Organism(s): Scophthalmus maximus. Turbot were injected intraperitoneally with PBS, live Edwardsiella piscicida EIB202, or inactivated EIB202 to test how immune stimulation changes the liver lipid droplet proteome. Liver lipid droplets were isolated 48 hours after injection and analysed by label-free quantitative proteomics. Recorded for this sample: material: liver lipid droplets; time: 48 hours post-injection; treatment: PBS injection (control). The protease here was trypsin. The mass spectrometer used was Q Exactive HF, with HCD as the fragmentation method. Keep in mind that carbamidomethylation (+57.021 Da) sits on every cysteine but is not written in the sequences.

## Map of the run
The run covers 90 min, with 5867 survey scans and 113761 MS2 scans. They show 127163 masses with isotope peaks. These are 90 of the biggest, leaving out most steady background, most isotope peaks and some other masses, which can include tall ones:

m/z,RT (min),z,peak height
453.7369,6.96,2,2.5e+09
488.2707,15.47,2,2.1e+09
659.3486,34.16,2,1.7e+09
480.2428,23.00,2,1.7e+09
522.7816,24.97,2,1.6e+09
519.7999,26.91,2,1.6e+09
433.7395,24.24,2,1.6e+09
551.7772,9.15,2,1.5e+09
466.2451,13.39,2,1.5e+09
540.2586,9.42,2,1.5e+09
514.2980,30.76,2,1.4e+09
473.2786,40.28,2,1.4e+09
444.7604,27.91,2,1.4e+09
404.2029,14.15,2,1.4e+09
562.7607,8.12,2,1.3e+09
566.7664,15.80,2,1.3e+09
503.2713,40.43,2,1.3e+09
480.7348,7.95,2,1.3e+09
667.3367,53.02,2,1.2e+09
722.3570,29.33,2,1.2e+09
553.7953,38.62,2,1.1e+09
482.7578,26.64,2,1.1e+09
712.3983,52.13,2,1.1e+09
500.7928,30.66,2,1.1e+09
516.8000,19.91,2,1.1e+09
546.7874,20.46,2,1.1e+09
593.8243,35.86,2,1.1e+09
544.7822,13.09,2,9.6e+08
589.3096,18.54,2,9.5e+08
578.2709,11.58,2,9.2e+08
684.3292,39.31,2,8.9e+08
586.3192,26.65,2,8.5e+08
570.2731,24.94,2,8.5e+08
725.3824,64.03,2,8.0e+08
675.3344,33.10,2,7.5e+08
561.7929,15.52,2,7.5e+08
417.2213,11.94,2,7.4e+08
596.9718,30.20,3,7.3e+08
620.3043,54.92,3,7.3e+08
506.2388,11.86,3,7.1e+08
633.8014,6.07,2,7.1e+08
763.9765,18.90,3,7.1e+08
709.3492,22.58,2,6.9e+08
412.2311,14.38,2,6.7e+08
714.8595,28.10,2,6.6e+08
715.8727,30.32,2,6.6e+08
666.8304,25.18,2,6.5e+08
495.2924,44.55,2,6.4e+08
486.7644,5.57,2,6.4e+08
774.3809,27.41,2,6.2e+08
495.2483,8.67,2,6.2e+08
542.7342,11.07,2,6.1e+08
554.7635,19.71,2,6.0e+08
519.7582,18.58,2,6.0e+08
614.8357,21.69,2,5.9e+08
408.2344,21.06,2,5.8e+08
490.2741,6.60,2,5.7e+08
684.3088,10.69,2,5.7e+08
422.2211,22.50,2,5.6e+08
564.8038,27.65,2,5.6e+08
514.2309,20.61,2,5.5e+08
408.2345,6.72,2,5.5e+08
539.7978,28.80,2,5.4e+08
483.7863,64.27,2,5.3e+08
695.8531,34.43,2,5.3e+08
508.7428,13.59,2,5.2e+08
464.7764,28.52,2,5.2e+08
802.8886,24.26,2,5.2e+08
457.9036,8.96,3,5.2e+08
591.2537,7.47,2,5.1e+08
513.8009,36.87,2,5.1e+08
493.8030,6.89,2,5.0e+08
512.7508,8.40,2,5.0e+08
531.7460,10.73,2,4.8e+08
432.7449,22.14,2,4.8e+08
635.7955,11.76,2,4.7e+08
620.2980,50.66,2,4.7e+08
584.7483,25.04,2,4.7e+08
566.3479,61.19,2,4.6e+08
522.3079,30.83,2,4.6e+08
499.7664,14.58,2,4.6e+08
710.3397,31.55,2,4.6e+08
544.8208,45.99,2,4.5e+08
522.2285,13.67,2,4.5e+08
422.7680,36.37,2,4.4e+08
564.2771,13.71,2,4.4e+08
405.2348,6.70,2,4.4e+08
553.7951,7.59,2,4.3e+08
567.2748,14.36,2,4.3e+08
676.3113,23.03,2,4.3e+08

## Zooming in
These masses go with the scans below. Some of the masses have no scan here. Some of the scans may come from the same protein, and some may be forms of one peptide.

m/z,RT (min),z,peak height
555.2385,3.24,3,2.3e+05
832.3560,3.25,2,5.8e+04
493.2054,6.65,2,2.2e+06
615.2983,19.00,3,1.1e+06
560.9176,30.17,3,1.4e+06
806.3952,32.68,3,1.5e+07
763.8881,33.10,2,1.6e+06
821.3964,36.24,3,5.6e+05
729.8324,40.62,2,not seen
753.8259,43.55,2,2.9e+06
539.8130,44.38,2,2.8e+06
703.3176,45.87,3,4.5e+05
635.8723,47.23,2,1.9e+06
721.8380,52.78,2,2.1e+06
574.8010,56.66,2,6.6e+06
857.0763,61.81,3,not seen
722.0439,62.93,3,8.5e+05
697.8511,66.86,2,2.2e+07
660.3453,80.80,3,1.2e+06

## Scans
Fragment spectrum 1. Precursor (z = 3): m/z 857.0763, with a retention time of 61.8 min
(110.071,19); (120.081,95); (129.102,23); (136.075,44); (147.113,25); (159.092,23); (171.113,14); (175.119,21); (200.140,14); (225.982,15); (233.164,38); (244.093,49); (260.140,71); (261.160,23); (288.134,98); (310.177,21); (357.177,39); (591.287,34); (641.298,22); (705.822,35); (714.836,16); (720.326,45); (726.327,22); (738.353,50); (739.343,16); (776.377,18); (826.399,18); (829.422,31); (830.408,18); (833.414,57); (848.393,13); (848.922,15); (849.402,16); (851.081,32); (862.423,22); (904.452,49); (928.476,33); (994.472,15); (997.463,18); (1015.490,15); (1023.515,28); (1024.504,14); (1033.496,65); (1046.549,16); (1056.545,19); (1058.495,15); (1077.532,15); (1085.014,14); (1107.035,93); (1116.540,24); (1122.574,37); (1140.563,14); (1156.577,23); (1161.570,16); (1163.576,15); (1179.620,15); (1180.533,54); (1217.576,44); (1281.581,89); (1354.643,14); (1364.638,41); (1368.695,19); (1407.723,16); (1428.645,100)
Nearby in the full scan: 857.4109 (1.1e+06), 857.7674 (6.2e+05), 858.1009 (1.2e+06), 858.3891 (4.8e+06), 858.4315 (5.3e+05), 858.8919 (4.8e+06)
Potential peptides:
1) QDLPGACSITDLHDALSLSEVGDR [highly likely]
Protein: ADP-ribosylation factor-like protein 9 (F2P81_008395, A0A6A4T854)
Annotated peaks:
| m/z | ion |
|---|---|
| 175.119 | y1 |
| 862.423 | y8 |
| 1046.549 | y10 |
| 1161.570 | y11 |
| 994.472 | y18 2+ |
| 1058.495 | y20 2+ |
| 1107.035 | y21 2+ |
| 738.353 | y21 3+ |
| 1163.576 | y22 2+ |
| 244.093 | b2 |
| 357.177 | b3 |
| 1140.563 | b22 2+ |
| 641.298 | y12-NH3 2+ |
| 851.081 | prec-H2O 3+ |
| 110.071 | immonium H |

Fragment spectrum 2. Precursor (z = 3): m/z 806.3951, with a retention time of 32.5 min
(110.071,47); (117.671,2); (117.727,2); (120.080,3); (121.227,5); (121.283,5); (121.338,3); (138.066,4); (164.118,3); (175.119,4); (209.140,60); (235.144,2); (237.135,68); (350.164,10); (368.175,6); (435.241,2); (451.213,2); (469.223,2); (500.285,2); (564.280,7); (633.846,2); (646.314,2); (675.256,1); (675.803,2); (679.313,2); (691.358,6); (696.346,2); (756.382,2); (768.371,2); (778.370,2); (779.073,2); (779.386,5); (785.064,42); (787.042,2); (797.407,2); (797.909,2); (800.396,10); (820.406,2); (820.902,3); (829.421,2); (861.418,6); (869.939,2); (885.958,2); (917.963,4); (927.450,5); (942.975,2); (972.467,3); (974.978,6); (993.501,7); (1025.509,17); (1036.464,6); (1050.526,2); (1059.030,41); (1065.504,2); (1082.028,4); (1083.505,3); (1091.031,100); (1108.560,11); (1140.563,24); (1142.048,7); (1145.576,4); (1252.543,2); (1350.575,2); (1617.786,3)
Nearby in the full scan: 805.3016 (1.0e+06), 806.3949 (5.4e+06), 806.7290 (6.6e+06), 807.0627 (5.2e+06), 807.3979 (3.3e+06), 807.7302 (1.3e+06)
Potential peptides: no peptide assigned

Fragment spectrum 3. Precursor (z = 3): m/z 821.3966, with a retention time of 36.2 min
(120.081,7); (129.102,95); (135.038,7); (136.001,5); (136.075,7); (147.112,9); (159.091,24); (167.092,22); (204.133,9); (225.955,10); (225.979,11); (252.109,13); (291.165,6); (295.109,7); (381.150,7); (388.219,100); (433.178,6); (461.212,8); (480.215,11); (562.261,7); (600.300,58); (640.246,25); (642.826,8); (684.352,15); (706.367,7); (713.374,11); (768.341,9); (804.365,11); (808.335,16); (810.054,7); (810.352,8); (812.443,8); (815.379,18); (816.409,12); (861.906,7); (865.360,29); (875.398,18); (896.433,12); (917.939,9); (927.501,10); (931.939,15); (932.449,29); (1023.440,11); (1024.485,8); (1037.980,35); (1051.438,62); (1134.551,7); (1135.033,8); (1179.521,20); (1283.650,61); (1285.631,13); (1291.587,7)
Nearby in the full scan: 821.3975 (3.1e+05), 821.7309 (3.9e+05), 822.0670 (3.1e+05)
Potential peptides: not identified

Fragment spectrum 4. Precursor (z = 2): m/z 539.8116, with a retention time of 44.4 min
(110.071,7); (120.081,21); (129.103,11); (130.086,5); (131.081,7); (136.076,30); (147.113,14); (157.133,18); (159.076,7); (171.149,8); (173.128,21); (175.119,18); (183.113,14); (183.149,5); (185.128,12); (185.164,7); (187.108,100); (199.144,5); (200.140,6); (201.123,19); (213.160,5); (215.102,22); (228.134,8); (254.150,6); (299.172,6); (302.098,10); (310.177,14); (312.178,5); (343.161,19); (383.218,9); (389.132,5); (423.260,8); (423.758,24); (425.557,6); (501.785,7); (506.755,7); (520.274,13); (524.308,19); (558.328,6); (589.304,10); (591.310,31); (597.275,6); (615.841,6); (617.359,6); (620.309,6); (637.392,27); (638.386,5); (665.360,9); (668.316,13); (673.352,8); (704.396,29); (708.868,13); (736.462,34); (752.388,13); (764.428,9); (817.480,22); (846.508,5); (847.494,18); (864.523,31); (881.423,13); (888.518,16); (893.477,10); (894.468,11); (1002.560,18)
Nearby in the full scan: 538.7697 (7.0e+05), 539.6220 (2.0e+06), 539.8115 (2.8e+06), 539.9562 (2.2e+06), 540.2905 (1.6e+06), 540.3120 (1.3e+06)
Potential peptides:
1) DVQVLTLYK [almost certain]
Protein: Store-operated calcium entry-associated regulatory factor (saraf, A0A8D3AW80)
Annotated peaks:
| m/z | ion |
|---|---|
| 147.113 | y1 |
| 310.177 | y2 |
| 423.260 | y3 |
| 524.308 | y4 |
| 637.392 | y5 |
| 736.462 | y6 |
| 864.523 | y7 |
| 215.102 | b2 |
| 343.161 | b3 |
| 129.103 | y1-H2O |
| 130.086 | y1-NH3 |
| 846.508 | y7-H2O |
| 847.494 | y7-NH3 |
| 423.758 | y7-H2O 2+ |
| 187.108 | a2 |
| 185.164 | int VL-CO |
| 200.140 | int VQ-CO |
| 213.160 | int VL |
| 228.134 | int VQ |
| 136.076 | immonium Y |
Likely co-fragmented peptide: LSADDLNALIAHAHR [z=3] - y1 175.119, b2 201.123, y2 312.178, y3 383.218, y4 520.274, y5 591.310, y6 704.396, y7 817.480, y8 888.518, y9 1002.560

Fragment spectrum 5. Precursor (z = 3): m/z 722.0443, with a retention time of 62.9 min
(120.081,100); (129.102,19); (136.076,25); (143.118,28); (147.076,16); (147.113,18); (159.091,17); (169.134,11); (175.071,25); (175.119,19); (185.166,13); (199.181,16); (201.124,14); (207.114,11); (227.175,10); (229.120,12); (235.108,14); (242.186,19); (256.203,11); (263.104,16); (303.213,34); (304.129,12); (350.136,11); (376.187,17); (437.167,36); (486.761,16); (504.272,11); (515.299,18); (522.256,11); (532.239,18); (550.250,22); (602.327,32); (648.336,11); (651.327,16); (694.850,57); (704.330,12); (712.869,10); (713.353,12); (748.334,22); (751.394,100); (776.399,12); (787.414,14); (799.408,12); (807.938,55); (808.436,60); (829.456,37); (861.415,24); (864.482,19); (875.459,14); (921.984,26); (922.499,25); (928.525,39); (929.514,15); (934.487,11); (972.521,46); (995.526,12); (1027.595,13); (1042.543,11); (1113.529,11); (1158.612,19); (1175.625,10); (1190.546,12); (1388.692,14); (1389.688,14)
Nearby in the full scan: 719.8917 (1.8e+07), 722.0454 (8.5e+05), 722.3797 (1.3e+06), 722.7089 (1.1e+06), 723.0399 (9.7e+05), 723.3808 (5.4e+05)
Potential peptides:
1) SSFDLIISNCVVNLSPDKR [almost certain]
Protein: Metal transporter (SMAX5B_001545, A0A2U9BQF4)
Annotated peaks:
| m/z | ion |
|---|---|
| 175.119 | y1 |
| 303.213 | y2 |
| 515.299 | y4 |
| 602.327 | y5 |
| 829.456 | y7 |
| 928.525 | y8 |
| 1027.595 | y9 |
| 651.327 | y11 2+ |
| 1388.692 | y12 |
| 694.850 | y12 2+ |
| 751.394 | y13 2+ |
| 807.938 | y14 2+ |
| 864.482 | y15 2+ |
| 921.984 | y16 2+ |
| 995.526 | y17 2+ |
| 175.071 | b2 |
| 437.167 | b4 |
| 550.250 | b5 |
| 799.408 | y14-NH3 2+ |
| 304.129 | b3-H2O |
| 532.239 | b5-H2O |
| 147.076 | a2 |
| 522.256 | a5 |
| 199.181 | int LI-CO |
| 201.124 | int IS |
| 207.114 | int SF-CO |
| 227.175 | int LI |
| 229.120 | int DL |
| 235.108 | int SF |
| 263.104 | int FD |
| 350.136 | int SFD |
| 376.187 | int FDL |
| 120.081 | immonium F |
| 808.436 | y14 2+ iso1 |
| 1389.688 | y12 iso1 |

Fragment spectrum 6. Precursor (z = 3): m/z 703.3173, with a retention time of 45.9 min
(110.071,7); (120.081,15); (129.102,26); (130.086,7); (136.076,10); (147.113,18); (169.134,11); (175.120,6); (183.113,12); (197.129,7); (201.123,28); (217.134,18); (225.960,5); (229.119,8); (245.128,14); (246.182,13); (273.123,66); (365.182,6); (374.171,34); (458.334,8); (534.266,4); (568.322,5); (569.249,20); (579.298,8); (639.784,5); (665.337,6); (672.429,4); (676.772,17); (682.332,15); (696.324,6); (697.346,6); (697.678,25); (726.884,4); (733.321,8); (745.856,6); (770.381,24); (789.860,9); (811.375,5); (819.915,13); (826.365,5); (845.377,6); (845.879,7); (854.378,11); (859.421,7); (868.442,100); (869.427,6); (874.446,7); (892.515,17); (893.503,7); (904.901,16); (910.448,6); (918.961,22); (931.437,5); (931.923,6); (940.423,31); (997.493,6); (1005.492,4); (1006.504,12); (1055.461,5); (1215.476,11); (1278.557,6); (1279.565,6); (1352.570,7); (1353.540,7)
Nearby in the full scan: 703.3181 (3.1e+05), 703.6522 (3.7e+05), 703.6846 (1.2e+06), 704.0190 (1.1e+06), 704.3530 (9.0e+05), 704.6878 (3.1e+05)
Potential peptides:
1) EVATELLHCDEEISCFR [almost certain]
Protein: Nuclear receptor coactivator 7 (SMAX5B_012194, A0A2U9AZ98)
Annotated peaks:
| m/z | ion |
|---|---|
| 175.120 | y1 |
| 569.249 | y4 |
| 682.332 | y5 |
| 811.375 | y6 |
| 940.423 | y7 |
| 1055.461 | y8 |
| 1215.476 | y9 |
| 676.772 | y10 2+ |
| 733.321 | y11 2+ |
| 789.860 | y12 2+ |
| 854.378 | y13 2+ |
| 904.901 | y14 2+ |
| 229.119 | b2 |
| 845.377 | y13-H2O 2+ |
| 845.879 | y13-NH3 2+ |
| 931.923 | y15-NH3 2+ |
| 1279.565 | b11-H2O |
| 201.123 | a2 |
| 110.071 | immonium H |
| 120.081 | immonium F |

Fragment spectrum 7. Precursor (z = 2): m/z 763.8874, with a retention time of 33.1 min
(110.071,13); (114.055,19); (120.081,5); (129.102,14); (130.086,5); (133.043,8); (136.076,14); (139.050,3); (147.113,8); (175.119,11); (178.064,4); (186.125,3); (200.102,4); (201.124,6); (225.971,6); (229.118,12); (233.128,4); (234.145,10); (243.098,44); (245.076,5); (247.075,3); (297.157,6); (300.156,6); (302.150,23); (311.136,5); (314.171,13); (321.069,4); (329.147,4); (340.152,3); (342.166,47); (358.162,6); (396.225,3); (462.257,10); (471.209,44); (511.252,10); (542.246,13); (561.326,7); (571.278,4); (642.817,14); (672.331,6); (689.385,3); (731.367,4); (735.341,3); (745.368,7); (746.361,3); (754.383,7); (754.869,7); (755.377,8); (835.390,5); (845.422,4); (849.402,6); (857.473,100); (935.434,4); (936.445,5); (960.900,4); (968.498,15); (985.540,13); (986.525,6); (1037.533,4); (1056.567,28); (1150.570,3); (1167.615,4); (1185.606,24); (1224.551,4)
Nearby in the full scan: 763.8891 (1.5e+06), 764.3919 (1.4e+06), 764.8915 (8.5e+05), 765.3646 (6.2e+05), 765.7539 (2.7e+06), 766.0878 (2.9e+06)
Potential peptides:
1) (ac)-AEVEAQPAQVDISK [almost certain]
Protein: Nuclear receptor coactivator 7 (SMAX5B_012194, A0A2U9AZ98)
Annotated peaks:
| m/z | ion |
|---|---|
| 147.113 | y1 |
| 234.145 | y2 |
| 462.257 | y4 |
| 561.326 | y5 |
| 689.385 | y6 |
| 857.473 | y8 |
| 985.540 | y9 |
| 1056.567 | y10 |
| 1185.606 | y11 |
| 114.055 | b1 |
| 243.098 | b2 |
| 342.166 | b3 |
| 471.209 | b4 |
| 542.246 | b5 |
| 129.102 | y1-H2O |
| 130.086 | y1-NH3 |
| 968.498 | y9-NH3 |
| 314.171 | a3 |
| 755.377 | prec-NH3 2+ |
| 200.102 | int AQ |
| 201.124 | int IS |
| 229.118 | int EV |
| 297.157 | int AQP |
| 300.156 | int VEA |
| 311.136 | int EAQ-H2O |
| 329.147 | int EAQ |
| 340.152 | int EVE-H2O |
| 358.162 | int EVE |
| 396.225 | int PAQV |
| 511.252 | int PAQVD |

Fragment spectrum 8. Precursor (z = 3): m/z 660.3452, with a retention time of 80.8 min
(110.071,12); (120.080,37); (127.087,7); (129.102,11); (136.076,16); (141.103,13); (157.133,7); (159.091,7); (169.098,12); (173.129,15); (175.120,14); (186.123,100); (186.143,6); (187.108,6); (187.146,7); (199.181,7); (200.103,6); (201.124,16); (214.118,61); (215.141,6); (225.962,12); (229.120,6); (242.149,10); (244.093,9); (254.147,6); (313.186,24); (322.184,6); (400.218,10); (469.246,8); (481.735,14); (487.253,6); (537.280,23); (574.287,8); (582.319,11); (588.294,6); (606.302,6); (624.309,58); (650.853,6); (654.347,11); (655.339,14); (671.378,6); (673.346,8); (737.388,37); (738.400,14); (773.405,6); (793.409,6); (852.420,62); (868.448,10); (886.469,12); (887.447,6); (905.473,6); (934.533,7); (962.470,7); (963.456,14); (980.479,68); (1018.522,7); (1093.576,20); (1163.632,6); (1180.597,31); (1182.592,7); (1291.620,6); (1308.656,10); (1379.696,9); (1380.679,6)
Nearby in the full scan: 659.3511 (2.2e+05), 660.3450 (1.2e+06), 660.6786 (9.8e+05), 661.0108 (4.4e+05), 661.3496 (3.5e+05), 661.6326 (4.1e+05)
Potential peptides:
1) NVVSSLAQSLQDLSTNFR [almost certain]
Protein: Syntaxin-16 (SMAX5B_014175, A0A2U9BH17)
Annotated peaks:
| m/z | ion |
|---|---|
| 175.120 | y1 |
| 322.184 | y2 |
| 537.280 | y4 |
| 624.309 | y5 |
| 737.388 | y6 |
| 852.420 | y7 |
| 980.479 | y8 |
| 1093.576 | y9 |
| 1180.597 | y10 |
| 1308.656 | y11 |
| 1379.696 | y12 |
| 214.118 | b2 |
| 313.186 | b3 |
| 400.218 | b4 |
| 487.253 | b5 |
| 671.378 | b7 |
| 886.469 | b9 |
| 606.302 | y5-H2O |
| 962.470 | y8-H2O |
| 963.456 | y8-NH3 |
| 481.735 | y8-H2O 2+ |
| 1291.620 | y11-NH3 |
| 469.246 | b5-H2O |
| 582.319 | b6-H2O |
| 868.448 | b9-H2O |
| 186.123 | a2 |
| 654.347 | prec-H2O 3+ |
| 169.098 | int VS-H2O |
| 173.129 | int SL-CO |
| 187.108 | int VS |
| 200.103 | int AQ |
| 201.124 | int SL |
| 229.120 | int DL |
| 242.149 | int LQ |
| 244.093 | int QD |
| 120.080 | immonium F |

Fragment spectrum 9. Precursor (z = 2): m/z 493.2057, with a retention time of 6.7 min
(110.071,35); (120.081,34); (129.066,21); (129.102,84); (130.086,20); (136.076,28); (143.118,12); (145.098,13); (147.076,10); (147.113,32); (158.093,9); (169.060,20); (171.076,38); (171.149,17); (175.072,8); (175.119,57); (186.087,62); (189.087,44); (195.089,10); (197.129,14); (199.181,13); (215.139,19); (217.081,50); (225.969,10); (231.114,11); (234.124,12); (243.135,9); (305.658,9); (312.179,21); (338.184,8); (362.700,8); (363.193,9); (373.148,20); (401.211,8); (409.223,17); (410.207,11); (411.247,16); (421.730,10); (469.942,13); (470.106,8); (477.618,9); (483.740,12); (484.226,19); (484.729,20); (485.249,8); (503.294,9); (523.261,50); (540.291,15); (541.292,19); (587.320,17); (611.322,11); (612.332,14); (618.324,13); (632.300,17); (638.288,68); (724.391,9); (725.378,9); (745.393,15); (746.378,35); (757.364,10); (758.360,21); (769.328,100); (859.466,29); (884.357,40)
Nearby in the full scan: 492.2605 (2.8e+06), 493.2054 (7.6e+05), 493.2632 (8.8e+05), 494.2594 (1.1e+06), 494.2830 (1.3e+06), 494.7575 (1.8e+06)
Potential peptides:
1) TDMDNAYR [almost certain]
Protein: Store-operated calcium entry-associated regulatory factor (saraf, A0A8D3AW80)
Annotated peaks:
| m/z | ion |
|---|---|
| 175.119 | y1 |
| 338.184 | y2 |
| 409.223 | y3 |
| 523.261 | y4 |
| 638.288 | y5 |
| 769.328 | y6 |
| 884.357 | y7 |
| 217.081 | b2 |
| 158.093 | y1-NH3 |
| 189.087 | a2 |
| 136.076 | immonium Y |

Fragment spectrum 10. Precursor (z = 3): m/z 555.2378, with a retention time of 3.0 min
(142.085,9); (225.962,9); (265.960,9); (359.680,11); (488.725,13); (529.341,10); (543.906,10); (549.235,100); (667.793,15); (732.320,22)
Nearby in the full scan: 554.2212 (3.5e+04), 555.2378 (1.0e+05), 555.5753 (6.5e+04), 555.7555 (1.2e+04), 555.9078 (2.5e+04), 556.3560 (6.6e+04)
Potential peptides:
1) EAEDKDEEEREER [highly likely]
Protein: ADP-ribosylation factor-like protein 9 (F2P81_008395, A0A6A4T854)
Annotated peaks:
| m/z | ion |
|---|---|
| 359.680 | y5 2+ |
| 488.725 | y7 2+ |
| 667.793 | y10 2+ |
| 732.320 | y11 2+ |
| 549.235 | prec-H2O 3+ |

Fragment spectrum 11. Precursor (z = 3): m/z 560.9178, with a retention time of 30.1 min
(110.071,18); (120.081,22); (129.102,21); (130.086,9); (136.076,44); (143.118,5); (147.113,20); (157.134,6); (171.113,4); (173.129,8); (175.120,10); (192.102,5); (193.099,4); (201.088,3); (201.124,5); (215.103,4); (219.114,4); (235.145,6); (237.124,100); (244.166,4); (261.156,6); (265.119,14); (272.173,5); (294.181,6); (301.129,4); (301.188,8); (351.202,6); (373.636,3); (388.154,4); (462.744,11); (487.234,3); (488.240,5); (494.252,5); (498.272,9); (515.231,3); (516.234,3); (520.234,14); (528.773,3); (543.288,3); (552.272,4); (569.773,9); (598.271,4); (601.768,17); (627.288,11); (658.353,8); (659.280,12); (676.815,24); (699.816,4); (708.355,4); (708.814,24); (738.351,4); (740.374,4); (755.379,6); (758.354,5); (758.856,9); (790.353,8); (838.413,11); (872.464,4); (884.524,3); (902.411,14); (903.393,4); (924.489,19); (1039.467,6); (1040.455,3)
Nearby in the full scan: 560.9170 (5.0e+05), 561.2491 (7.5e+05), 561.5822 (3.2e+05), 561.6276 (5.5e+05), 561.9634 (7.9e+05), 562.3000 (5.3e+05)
Potential peptides:
1) TYVDYHM(ox)QEFGFK [almost certain]
Protein: Metal transporter (SMAX5B_001545, A0A2U9BQF4)
Annotated peaks:
| m/z | ion |
|---|---|
| 147.113 | y1 |
| 294.181 | y2 |
| 351.202 | y3 |
| 498.272 | y4 |
| 755.379 | y6 |
| 902.411 | y7 |
| 1039.467 | y8 |
| 520.234 | y8 2+ |
| 601.768 | y9 2+ |
| 659.280 | y10 2+ |
| 708.814 | y11 2+ |
| 790.353 | y12 2+ |
| 265.119 | b2 |
| 129.102 | y1-H2O |
| 130.086 | y1-NH3 |
| 738.351 | y6-NH3 |
| 838.413 | y7-CH4SO |
| 488.240 | y8-CH4SO 2+ |
| 569.773 | y9-CH4SO 2+ |
| 627.288 | y10-CH4SO 2+ |
| 676.815 | y11-CH4SO 2+ |
| 699.816 | y11-H2O 2+ |
| 758.354 | y12-CH4SO 2+ |
| 237.124 | a2 |
| 215.103 | int VD |
| 301.129 | int YH |
| 110.071 | immonium H |
| 120.081 | immonium F |
| 136.076 | immonium Y |

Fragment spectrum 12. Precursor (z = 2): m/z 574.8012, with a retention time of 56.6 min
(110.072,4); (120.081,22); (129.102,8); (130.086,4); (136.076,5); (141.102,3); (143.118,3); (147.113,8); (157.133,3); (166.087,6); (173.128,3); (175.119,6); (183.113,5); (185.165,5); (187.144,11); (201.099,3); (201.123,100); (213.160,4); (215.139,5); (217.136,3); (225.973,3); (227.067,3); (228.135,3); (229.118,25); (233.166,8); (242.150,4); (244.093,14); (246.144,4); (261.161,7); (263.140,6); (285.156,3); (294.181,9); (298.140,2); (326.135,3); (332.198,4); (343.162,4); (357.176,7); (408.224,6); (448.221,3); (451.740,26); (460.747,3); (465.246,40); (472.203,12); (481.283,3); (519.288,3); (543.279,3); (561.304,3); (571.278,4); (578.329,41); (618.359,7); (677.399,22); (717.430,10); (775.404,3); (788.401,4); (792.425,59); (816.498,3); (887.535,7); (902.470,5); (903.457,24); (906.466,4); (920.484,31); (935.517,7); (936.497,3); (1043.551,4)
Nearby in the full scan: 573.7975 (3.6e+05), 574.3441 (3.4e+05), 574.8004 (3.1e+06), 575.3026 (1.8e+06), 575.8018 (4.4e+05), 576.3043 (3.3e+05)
Potential peptides:
1) DLQDVLGNFK [almost certain]
Protein: Metal transporter (SMAX5B_001545, A0A2U9BQF4)
Annotated peaks:
| m/z | ion |
|---|---|
| 147.113 | y1 |
| 294.181 | y2 |
| 408.224 | y3 |
| 465.246 | y4 |
| 578.329 | y5 |
| 677.399 | y6 |
| 792.425 | y7 |
| 920.484 | y8 |
| 460.747 | y8 2+ |
| 229.118 | b2 |
| 357.176 | b3 |
| 472.203 | b4 |
| 571.278 | b5 |
| 129.102 | y1-H2O |
| 130.086 | y1-NH3 |
| 448.221 | y4-NH3 |
| 561.304 | y5-NH3 |
| 775.404 | y7-NH3 |
| 902.470 | y8-H2O |
| 903.457 | y8-NH3 |
| 451.740 | y8-H2O 2+ |
| 201.123 | a2 |
| 543.279 | a5 |
| 185.165 | int VL-CO |
| 213.160 | int VL |
| 242.150 | int LQ |
| 244.093 | int QD |
| 285.156 | int LGN |
| 343.162 | int QDV |
| 120.081 | immonium F |

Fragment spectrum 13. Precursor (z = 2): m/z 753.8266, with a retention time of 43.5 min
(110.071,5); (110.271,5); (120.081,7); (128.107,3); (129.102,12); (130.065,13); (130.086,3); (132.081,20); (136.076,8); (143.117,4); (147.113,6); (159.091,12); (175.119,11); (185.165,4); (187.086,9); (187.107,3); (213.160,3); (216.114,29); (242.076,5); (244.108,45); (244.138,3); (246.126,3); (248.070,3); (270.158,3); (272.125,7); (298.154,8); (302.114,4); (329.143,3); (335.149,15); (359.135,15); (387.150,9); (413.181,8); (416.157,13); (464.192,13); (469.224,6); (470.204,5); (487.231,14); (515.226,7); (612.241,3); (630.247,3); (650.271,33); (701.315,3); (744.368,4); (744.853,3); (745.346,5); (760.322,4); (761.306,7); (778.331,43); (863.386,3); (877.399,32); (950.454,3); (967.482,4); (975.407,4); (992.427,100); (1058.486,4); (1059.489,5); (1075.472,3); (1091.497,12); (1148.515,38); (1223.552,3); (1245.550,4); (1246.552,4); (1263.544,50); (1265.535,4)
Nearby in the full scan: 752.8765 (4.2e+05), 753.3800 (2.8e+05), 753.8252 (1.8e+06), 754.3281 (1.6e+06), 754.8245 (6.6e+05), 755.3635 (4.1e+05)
Potential peptides:
1) GWDGVDVQWECR [almost certain]
Protein: Store-operated calcium entry-associated regulatory factor (saraf, A0A8D3AW80)
Annotated peaks:
| m/z | ion |
|---|---|
| 175.119 | y1 |
| 335.149 | y2 |
| 464.192 | y3 |
| 650.271 | y4 |
| 778.331 | y5 |
| 877.399 | y6 |
| 992.427 | y7 |
| 1091.497 | y8 |
| 1148.515 | y9 |
| 1263.544 | y10 |
| 244.108 | b2 |
| 359.135 | b3 |
| 416.157 | b4 |
| 515.226 | b5 |
| 630.247 | b6 |
| 760.322 | y5-H2O |
| 761.306 | y5-NH3 |
| 975.407 | y7-NH3 |
| 612.241 | b6-H2O |
| 216.114 | a2 |
| 487.231 | a5 |
| 272.125 | int DGV |
| 302.114 | int WD |
| 387.150 | int DGVD |
| 159.091 | immonium W |

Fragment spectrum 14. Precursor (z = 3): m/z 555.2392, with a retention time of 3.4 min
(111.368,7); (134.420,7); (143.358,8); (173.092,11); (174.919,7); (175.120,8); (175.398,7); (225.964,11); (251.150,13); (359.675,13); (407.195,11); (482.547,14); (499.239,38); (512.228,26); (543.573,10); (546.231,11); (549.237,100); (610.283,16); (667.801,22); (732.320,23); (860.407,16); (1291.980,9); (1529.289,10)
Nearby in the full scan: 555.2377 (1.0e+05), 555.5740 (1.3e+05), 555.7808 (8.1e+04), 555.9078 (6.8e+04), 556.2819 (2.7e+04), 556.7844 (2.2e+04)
The same precursor as scan 10 and at about the same time. Recurring here: scan 10's y5 2+, y10 2+ and y11 2+.
Potential peptides:
1) EAEDKDEEEREER [almost certain]
Protein: ADP-ribosylation factor-like protein 9 (F2P81_008395, A0A6A4T854)
Annotated peaks:
| m/z | ion |
|---|---|
| 175.120 | y1 |
| 359.675 | y5 2+ |
| 546.231 | y8 2+ |
| 610.283 | y9 2+ |
| 667.801 | y10 2+ |
| 732.320 | y11 2+ |
| 512.228 | y12 3+ |
| 173.092 | a2 |
| 549.237 | prec-H2O 3+ |

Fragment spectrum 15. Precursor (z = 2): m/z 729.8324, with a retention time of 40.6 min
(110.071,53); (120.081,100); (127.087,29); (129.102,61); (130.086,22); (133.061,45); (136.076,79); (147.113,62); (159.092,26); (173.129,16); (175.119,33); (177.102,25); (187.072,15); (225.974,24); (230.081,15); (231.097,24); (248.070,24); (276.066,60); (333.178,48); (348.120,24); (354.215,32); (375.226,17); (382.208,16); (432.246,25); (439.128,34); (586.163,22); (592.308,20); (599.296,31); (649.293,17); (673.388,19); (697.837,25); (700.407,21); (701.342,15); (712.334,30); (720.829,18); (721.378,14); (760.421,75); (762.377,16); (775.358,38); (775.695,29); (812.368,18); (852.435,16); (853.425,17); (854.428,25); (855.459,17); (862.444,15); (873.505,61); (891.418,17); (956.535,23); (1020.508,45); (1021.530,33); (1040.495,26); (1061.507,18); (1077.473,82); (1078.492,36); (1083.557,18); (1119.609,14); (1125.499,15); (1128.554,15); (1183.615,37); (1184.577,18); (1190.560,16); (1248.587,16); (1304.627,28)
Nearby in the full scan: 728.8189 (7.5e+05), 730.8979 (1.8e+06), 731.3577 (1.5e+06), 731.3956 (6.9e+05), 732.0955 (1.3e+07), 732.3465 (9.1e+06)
Potential peptides:
1) DCYM(ox)LSQLVGEK [almost certain]
Protein: Metal transporter (SMAX5B_001545, A0A2U9BQF4)
Annotated peaks:
| m/z | ion |
|---|---|
| 147.113 | y1 |
| 333.178 | y3 |
| 432.246 | y4 |
| 673.388 | y6 |
| 760.421 | y7 |
| 873.505 | y8 |
| 1183.615 | y10 |
| 592.308 | y10 2+ |
| 276.066 | b2 |
| 439.128 | b3 |
| 586.163 | b4 |
| 129.102 | y1-H2O |
| 130.086 | y1-NH3 |
| 1119.609 | y10-CH4SO |
| 248.070 | a2 |
| 697.837 | prec-CH4SO 2+ |
| 720.829 | prec-H2O 2+ |
| 136.076 | immonium Y |

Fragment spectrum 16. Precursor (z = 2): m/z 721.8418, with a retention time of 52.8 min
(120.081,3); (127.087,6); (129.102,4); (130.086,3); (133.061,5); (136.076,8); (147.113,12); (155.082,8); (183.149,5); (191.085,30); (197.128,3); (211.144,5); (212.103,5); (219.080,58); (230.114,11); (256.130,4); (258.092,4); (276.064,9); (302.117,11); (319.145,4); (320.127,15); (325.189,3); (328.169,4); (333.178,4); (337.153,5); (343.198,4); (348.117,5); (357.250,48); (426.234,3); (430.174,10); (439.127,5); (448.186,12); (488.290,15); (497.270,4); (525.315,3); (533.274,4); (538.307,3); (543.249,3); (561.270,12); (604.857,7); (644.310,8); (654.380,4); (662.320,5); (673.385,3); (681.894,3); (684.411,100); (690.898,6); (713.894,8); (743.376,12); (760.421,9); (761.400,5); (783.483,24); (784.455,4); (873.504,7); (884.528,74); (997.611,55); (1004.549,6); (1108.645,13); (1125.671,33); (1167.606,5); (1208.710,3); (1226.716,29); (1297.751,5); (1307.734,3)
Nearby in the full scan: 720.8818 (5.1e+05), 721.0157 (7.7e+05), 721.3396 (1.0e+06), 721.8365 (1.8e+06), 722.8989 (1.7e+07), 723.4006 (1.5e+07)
Against scan 15, the neutral mass is about 15.98 Da lighter. Recurring here: scan 15's b2, b3, y1, y3, y6, y7 and y8.
Potential peptides:
1) DCYMLSQLVGEK [highly likely]
Protein: Metal transporter (SMAX5B_001545, A0A2U9BQF4)
Annotated peaks:
| m/z | ion |
|---|---|
| 147.113 | y1 |
| 333.178 | y3 |
| 673.385 | y6 |
| 760.421 | y7 |
| 873.504 | y8 |
| 1004.549 | y9 |
| 1167.606 | y10 |
| 276.064 | b2 |
| 439.127 | b3 |
| 129.102 | y1-H2O |
| 130.086 | y1-NH3 |
| 136.076 | immonium Y |

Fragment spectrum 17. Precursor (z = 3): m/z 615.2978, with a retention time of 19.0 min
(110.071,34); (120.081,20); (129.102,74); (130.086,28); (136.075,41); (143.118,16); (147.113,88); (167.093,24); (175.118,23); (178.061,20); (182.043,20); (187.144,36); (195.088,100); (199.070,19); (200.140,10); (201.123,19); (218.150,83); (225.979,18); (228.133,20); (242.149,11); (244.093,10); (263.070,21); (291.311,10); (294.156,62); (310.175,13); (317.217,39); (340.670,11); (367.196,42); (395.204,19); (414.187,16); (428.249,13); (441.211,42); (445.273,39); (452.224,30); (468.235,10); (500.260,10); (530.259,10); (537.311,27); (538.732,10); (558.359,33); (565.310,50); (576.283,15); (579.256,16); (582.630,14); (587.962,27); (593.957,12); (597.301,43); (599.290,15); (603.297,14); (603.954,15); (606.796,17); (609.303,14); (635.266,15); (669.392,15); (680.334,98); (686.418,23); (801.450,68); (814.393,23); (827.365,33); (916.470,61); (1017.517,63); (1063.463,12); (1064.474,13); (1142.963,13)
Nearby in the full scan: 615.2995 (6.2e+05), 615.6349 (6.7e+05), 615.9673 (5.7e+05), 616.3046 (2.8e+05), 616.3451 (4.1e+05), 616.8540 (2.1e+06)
Potential peptides:
1) GHVTGIDM(ox)TDDQLQVAK [almost certain]
Protein: Metal transporter (SMAX5B_001545, A0A2U9BQF4)
Annotated peaks:
| m/z | ion |
|---|---|
| 147.113 | y1 |
| 218.150 | y2 |
| 317.217 | y3 |
| 445.273 | y4 |
| 558.359 | y5 |
| 686.418 | y6 |
| 801.450 | y7 |
| 916.470 | y8 |
| 1017.517 | y9 |
| 195.088 | b2 |
| 294.156 | b3 |
| 395.204 | b4 |
| 452.224 | b5 |
| 565.310 | b6 |
| 680.334 | b7 |
| 340.670 | b7 2+ |
| 827.365 | b8 |
| 414.187 | b8 2+ |
| 129.102 | y1-H2O |
| 130.086 | y1-NH3 |
| 200.140 | y2-H2O |
| 201.123 | y2-NH3 |
| 428.249 | y4-NH3 |
| 669.392 | y6-NH3 |
| 500.260 | y9-H2O 2+ |
| 635.266 | b12-NH3 2+ |
| 167.093 | a2 |
| 537.311 | a6 |
| 609.303 | prec-H2O 3+ |
| 228.133 | int QV |
| 242.149 | int QL |
| 244.093 | int DQ |
| 263.070 | int DM(ox) |
| 110.071 | immonium H |

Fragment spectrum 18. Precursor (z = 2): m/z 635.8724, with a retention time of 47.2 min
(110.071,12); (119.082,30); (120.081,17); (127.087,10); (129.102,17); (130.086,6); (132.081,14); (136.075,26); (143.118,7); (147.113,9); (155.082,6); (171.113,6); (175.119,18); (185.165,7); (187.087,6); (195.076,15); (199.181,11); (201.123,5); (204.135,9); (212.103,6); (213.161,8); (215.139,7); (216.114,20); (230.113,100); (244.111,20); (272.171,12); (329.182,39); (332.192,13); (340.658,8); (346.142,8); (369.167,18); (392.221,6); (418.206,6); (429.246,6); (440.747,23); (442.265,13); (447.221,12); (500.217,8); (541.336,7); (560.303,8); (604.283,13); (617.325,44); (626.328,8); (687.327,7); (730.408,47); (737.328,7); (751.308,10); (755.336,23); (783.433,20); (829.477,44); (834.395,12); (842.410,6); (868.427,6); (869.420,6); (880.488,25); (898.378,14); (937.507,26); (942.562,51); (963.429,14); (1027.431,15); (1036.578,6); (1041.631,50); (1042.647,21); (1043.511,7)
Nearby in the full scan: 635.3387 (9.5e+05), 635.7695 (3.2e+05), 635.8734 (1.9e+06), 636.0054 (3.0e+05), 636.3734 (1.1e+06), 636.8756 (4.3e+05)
Potential peptides:
1) TQVLVLGLDGAGK [almost certain]
Protein: ADP-ribosylation factor-like protein 9 (F2P81_008395, A0A6A4T854)
Annotated peaks:
| m/z | ion |
|---|---|
| 147.113 | y1 |
| 204.135 | y2 |
| 332.192 | y4 |
| 447.221 | y5 |
| 560.303 | y6 |
| 617.325 | y7 |
| 730.408 | y8 |
| 829.477 | y9 |
| 942.562 | y10 |
| 1041.631 | y11 |
| 230.113 | b2 |
| 329.182 | b3 |
| 442.265 | b4 |
| 541.336 | b5 |
| 129.102 | y1-H2O |
| 130.086 | y1-NH3 |
| 212.103 | b2-H2O |
| 143.118 | int LG-CO |
| 171.113 | int LG |
| 185.165 | int VL-CO |
| 213.161 | int VL |

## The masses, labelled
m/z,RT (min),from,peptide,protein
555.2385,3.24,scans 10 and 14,EAEDKDEEEREER,ADP-ribosylation factor-like protein 9 (A0A6A4T854)
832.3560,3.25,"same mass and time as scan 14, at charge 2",EAEDKDEEEREER,ADP-ribosylation factor-like protein 9 (A0A6A4T854)
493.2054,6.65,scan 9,TDMDNAYR,saraf
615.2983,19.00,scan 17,GHVTGIDM(ox)TDDQLQVAK,Metal transporter (A0A2U9BQF4)
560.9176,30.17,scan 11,TYVDYHM(ox)QEFGFK,Metal transporter (A0A2U9BQF4)
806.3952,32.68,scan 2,unassigned,-
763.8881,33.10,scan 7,(ac)-AEVEAQPAQVDISK,Nuclear receptor coactivator 7 (A0A2U9AZ98)
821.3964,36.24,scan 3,unassigned,-
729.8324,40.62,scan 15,DCYM(ox)LSQLVGEK,Metal transporter (A0A2U9BQF4)
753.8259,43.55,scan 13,GWDGVDVQWECR,saraf
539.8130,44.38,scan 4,DVQVLTLYK,saraf
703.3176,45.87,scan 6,EVATELLHCDEEISCFR,Nuclear receptor coactivator 7 (A0A2U9AZ98)
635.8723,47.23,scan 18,TQVLVLGLDGAGK,ADP-ribosylation factor-like protein 9 (A0A6A4T854)
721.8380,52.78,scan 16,DCYMLSQLVGEK,Metal transporter (A0A2U9BQF4)
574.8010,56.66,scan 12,DLQDVLGNFK,Metal transporter (A0A2U9BQF4)
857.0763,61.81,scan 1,QDLPGACSITDLHDALSLSEVGDR,ADP-ribosylation factor-like protein 9 (A0A6A4T854)
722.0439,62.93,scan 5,SSFDLIISNCVVNLSPDKR,Metal transporter (A0A2U9BQF4)
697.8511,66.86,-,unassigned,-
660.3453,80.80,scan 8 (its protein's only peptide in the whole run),NVVSSLAQSLQDLSTNFR,Syntaxin-16 (A0A2U9BH17) (rests on one peptide)

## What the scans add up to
- Scans 1, 10, 14 and 18: 3 peptides of ADP-ribosylation factor-like protein 9 (F2P81_008395, A0A6A4T854). These scans cover residues 52-64, 95-107 and 204-227 of its 500 residues.
- Scans 4, 9 and 13: 3 peptides of Store-operated calcium entry-associated regulatory factor (saraf, A0A8D3AW80). These scans cover residues 32-40 and 78-97 of its 323 residues.
- Scans 5, 11, 12, 15, 16 and 17: 5 peptides of Metal transporter (SMAX5B_001545, A0A2U9BQF4). These scans cover residues 91-132, 154-172 and 249-258 of its 907 residues.
- Scans 6 and 7: 2 peptides of Nuclear receptor coactivator 7 (SMAX5B_012194, A0A2U9AZ98). These scans cover residues 276-289 and 311-327 of its 439 residues.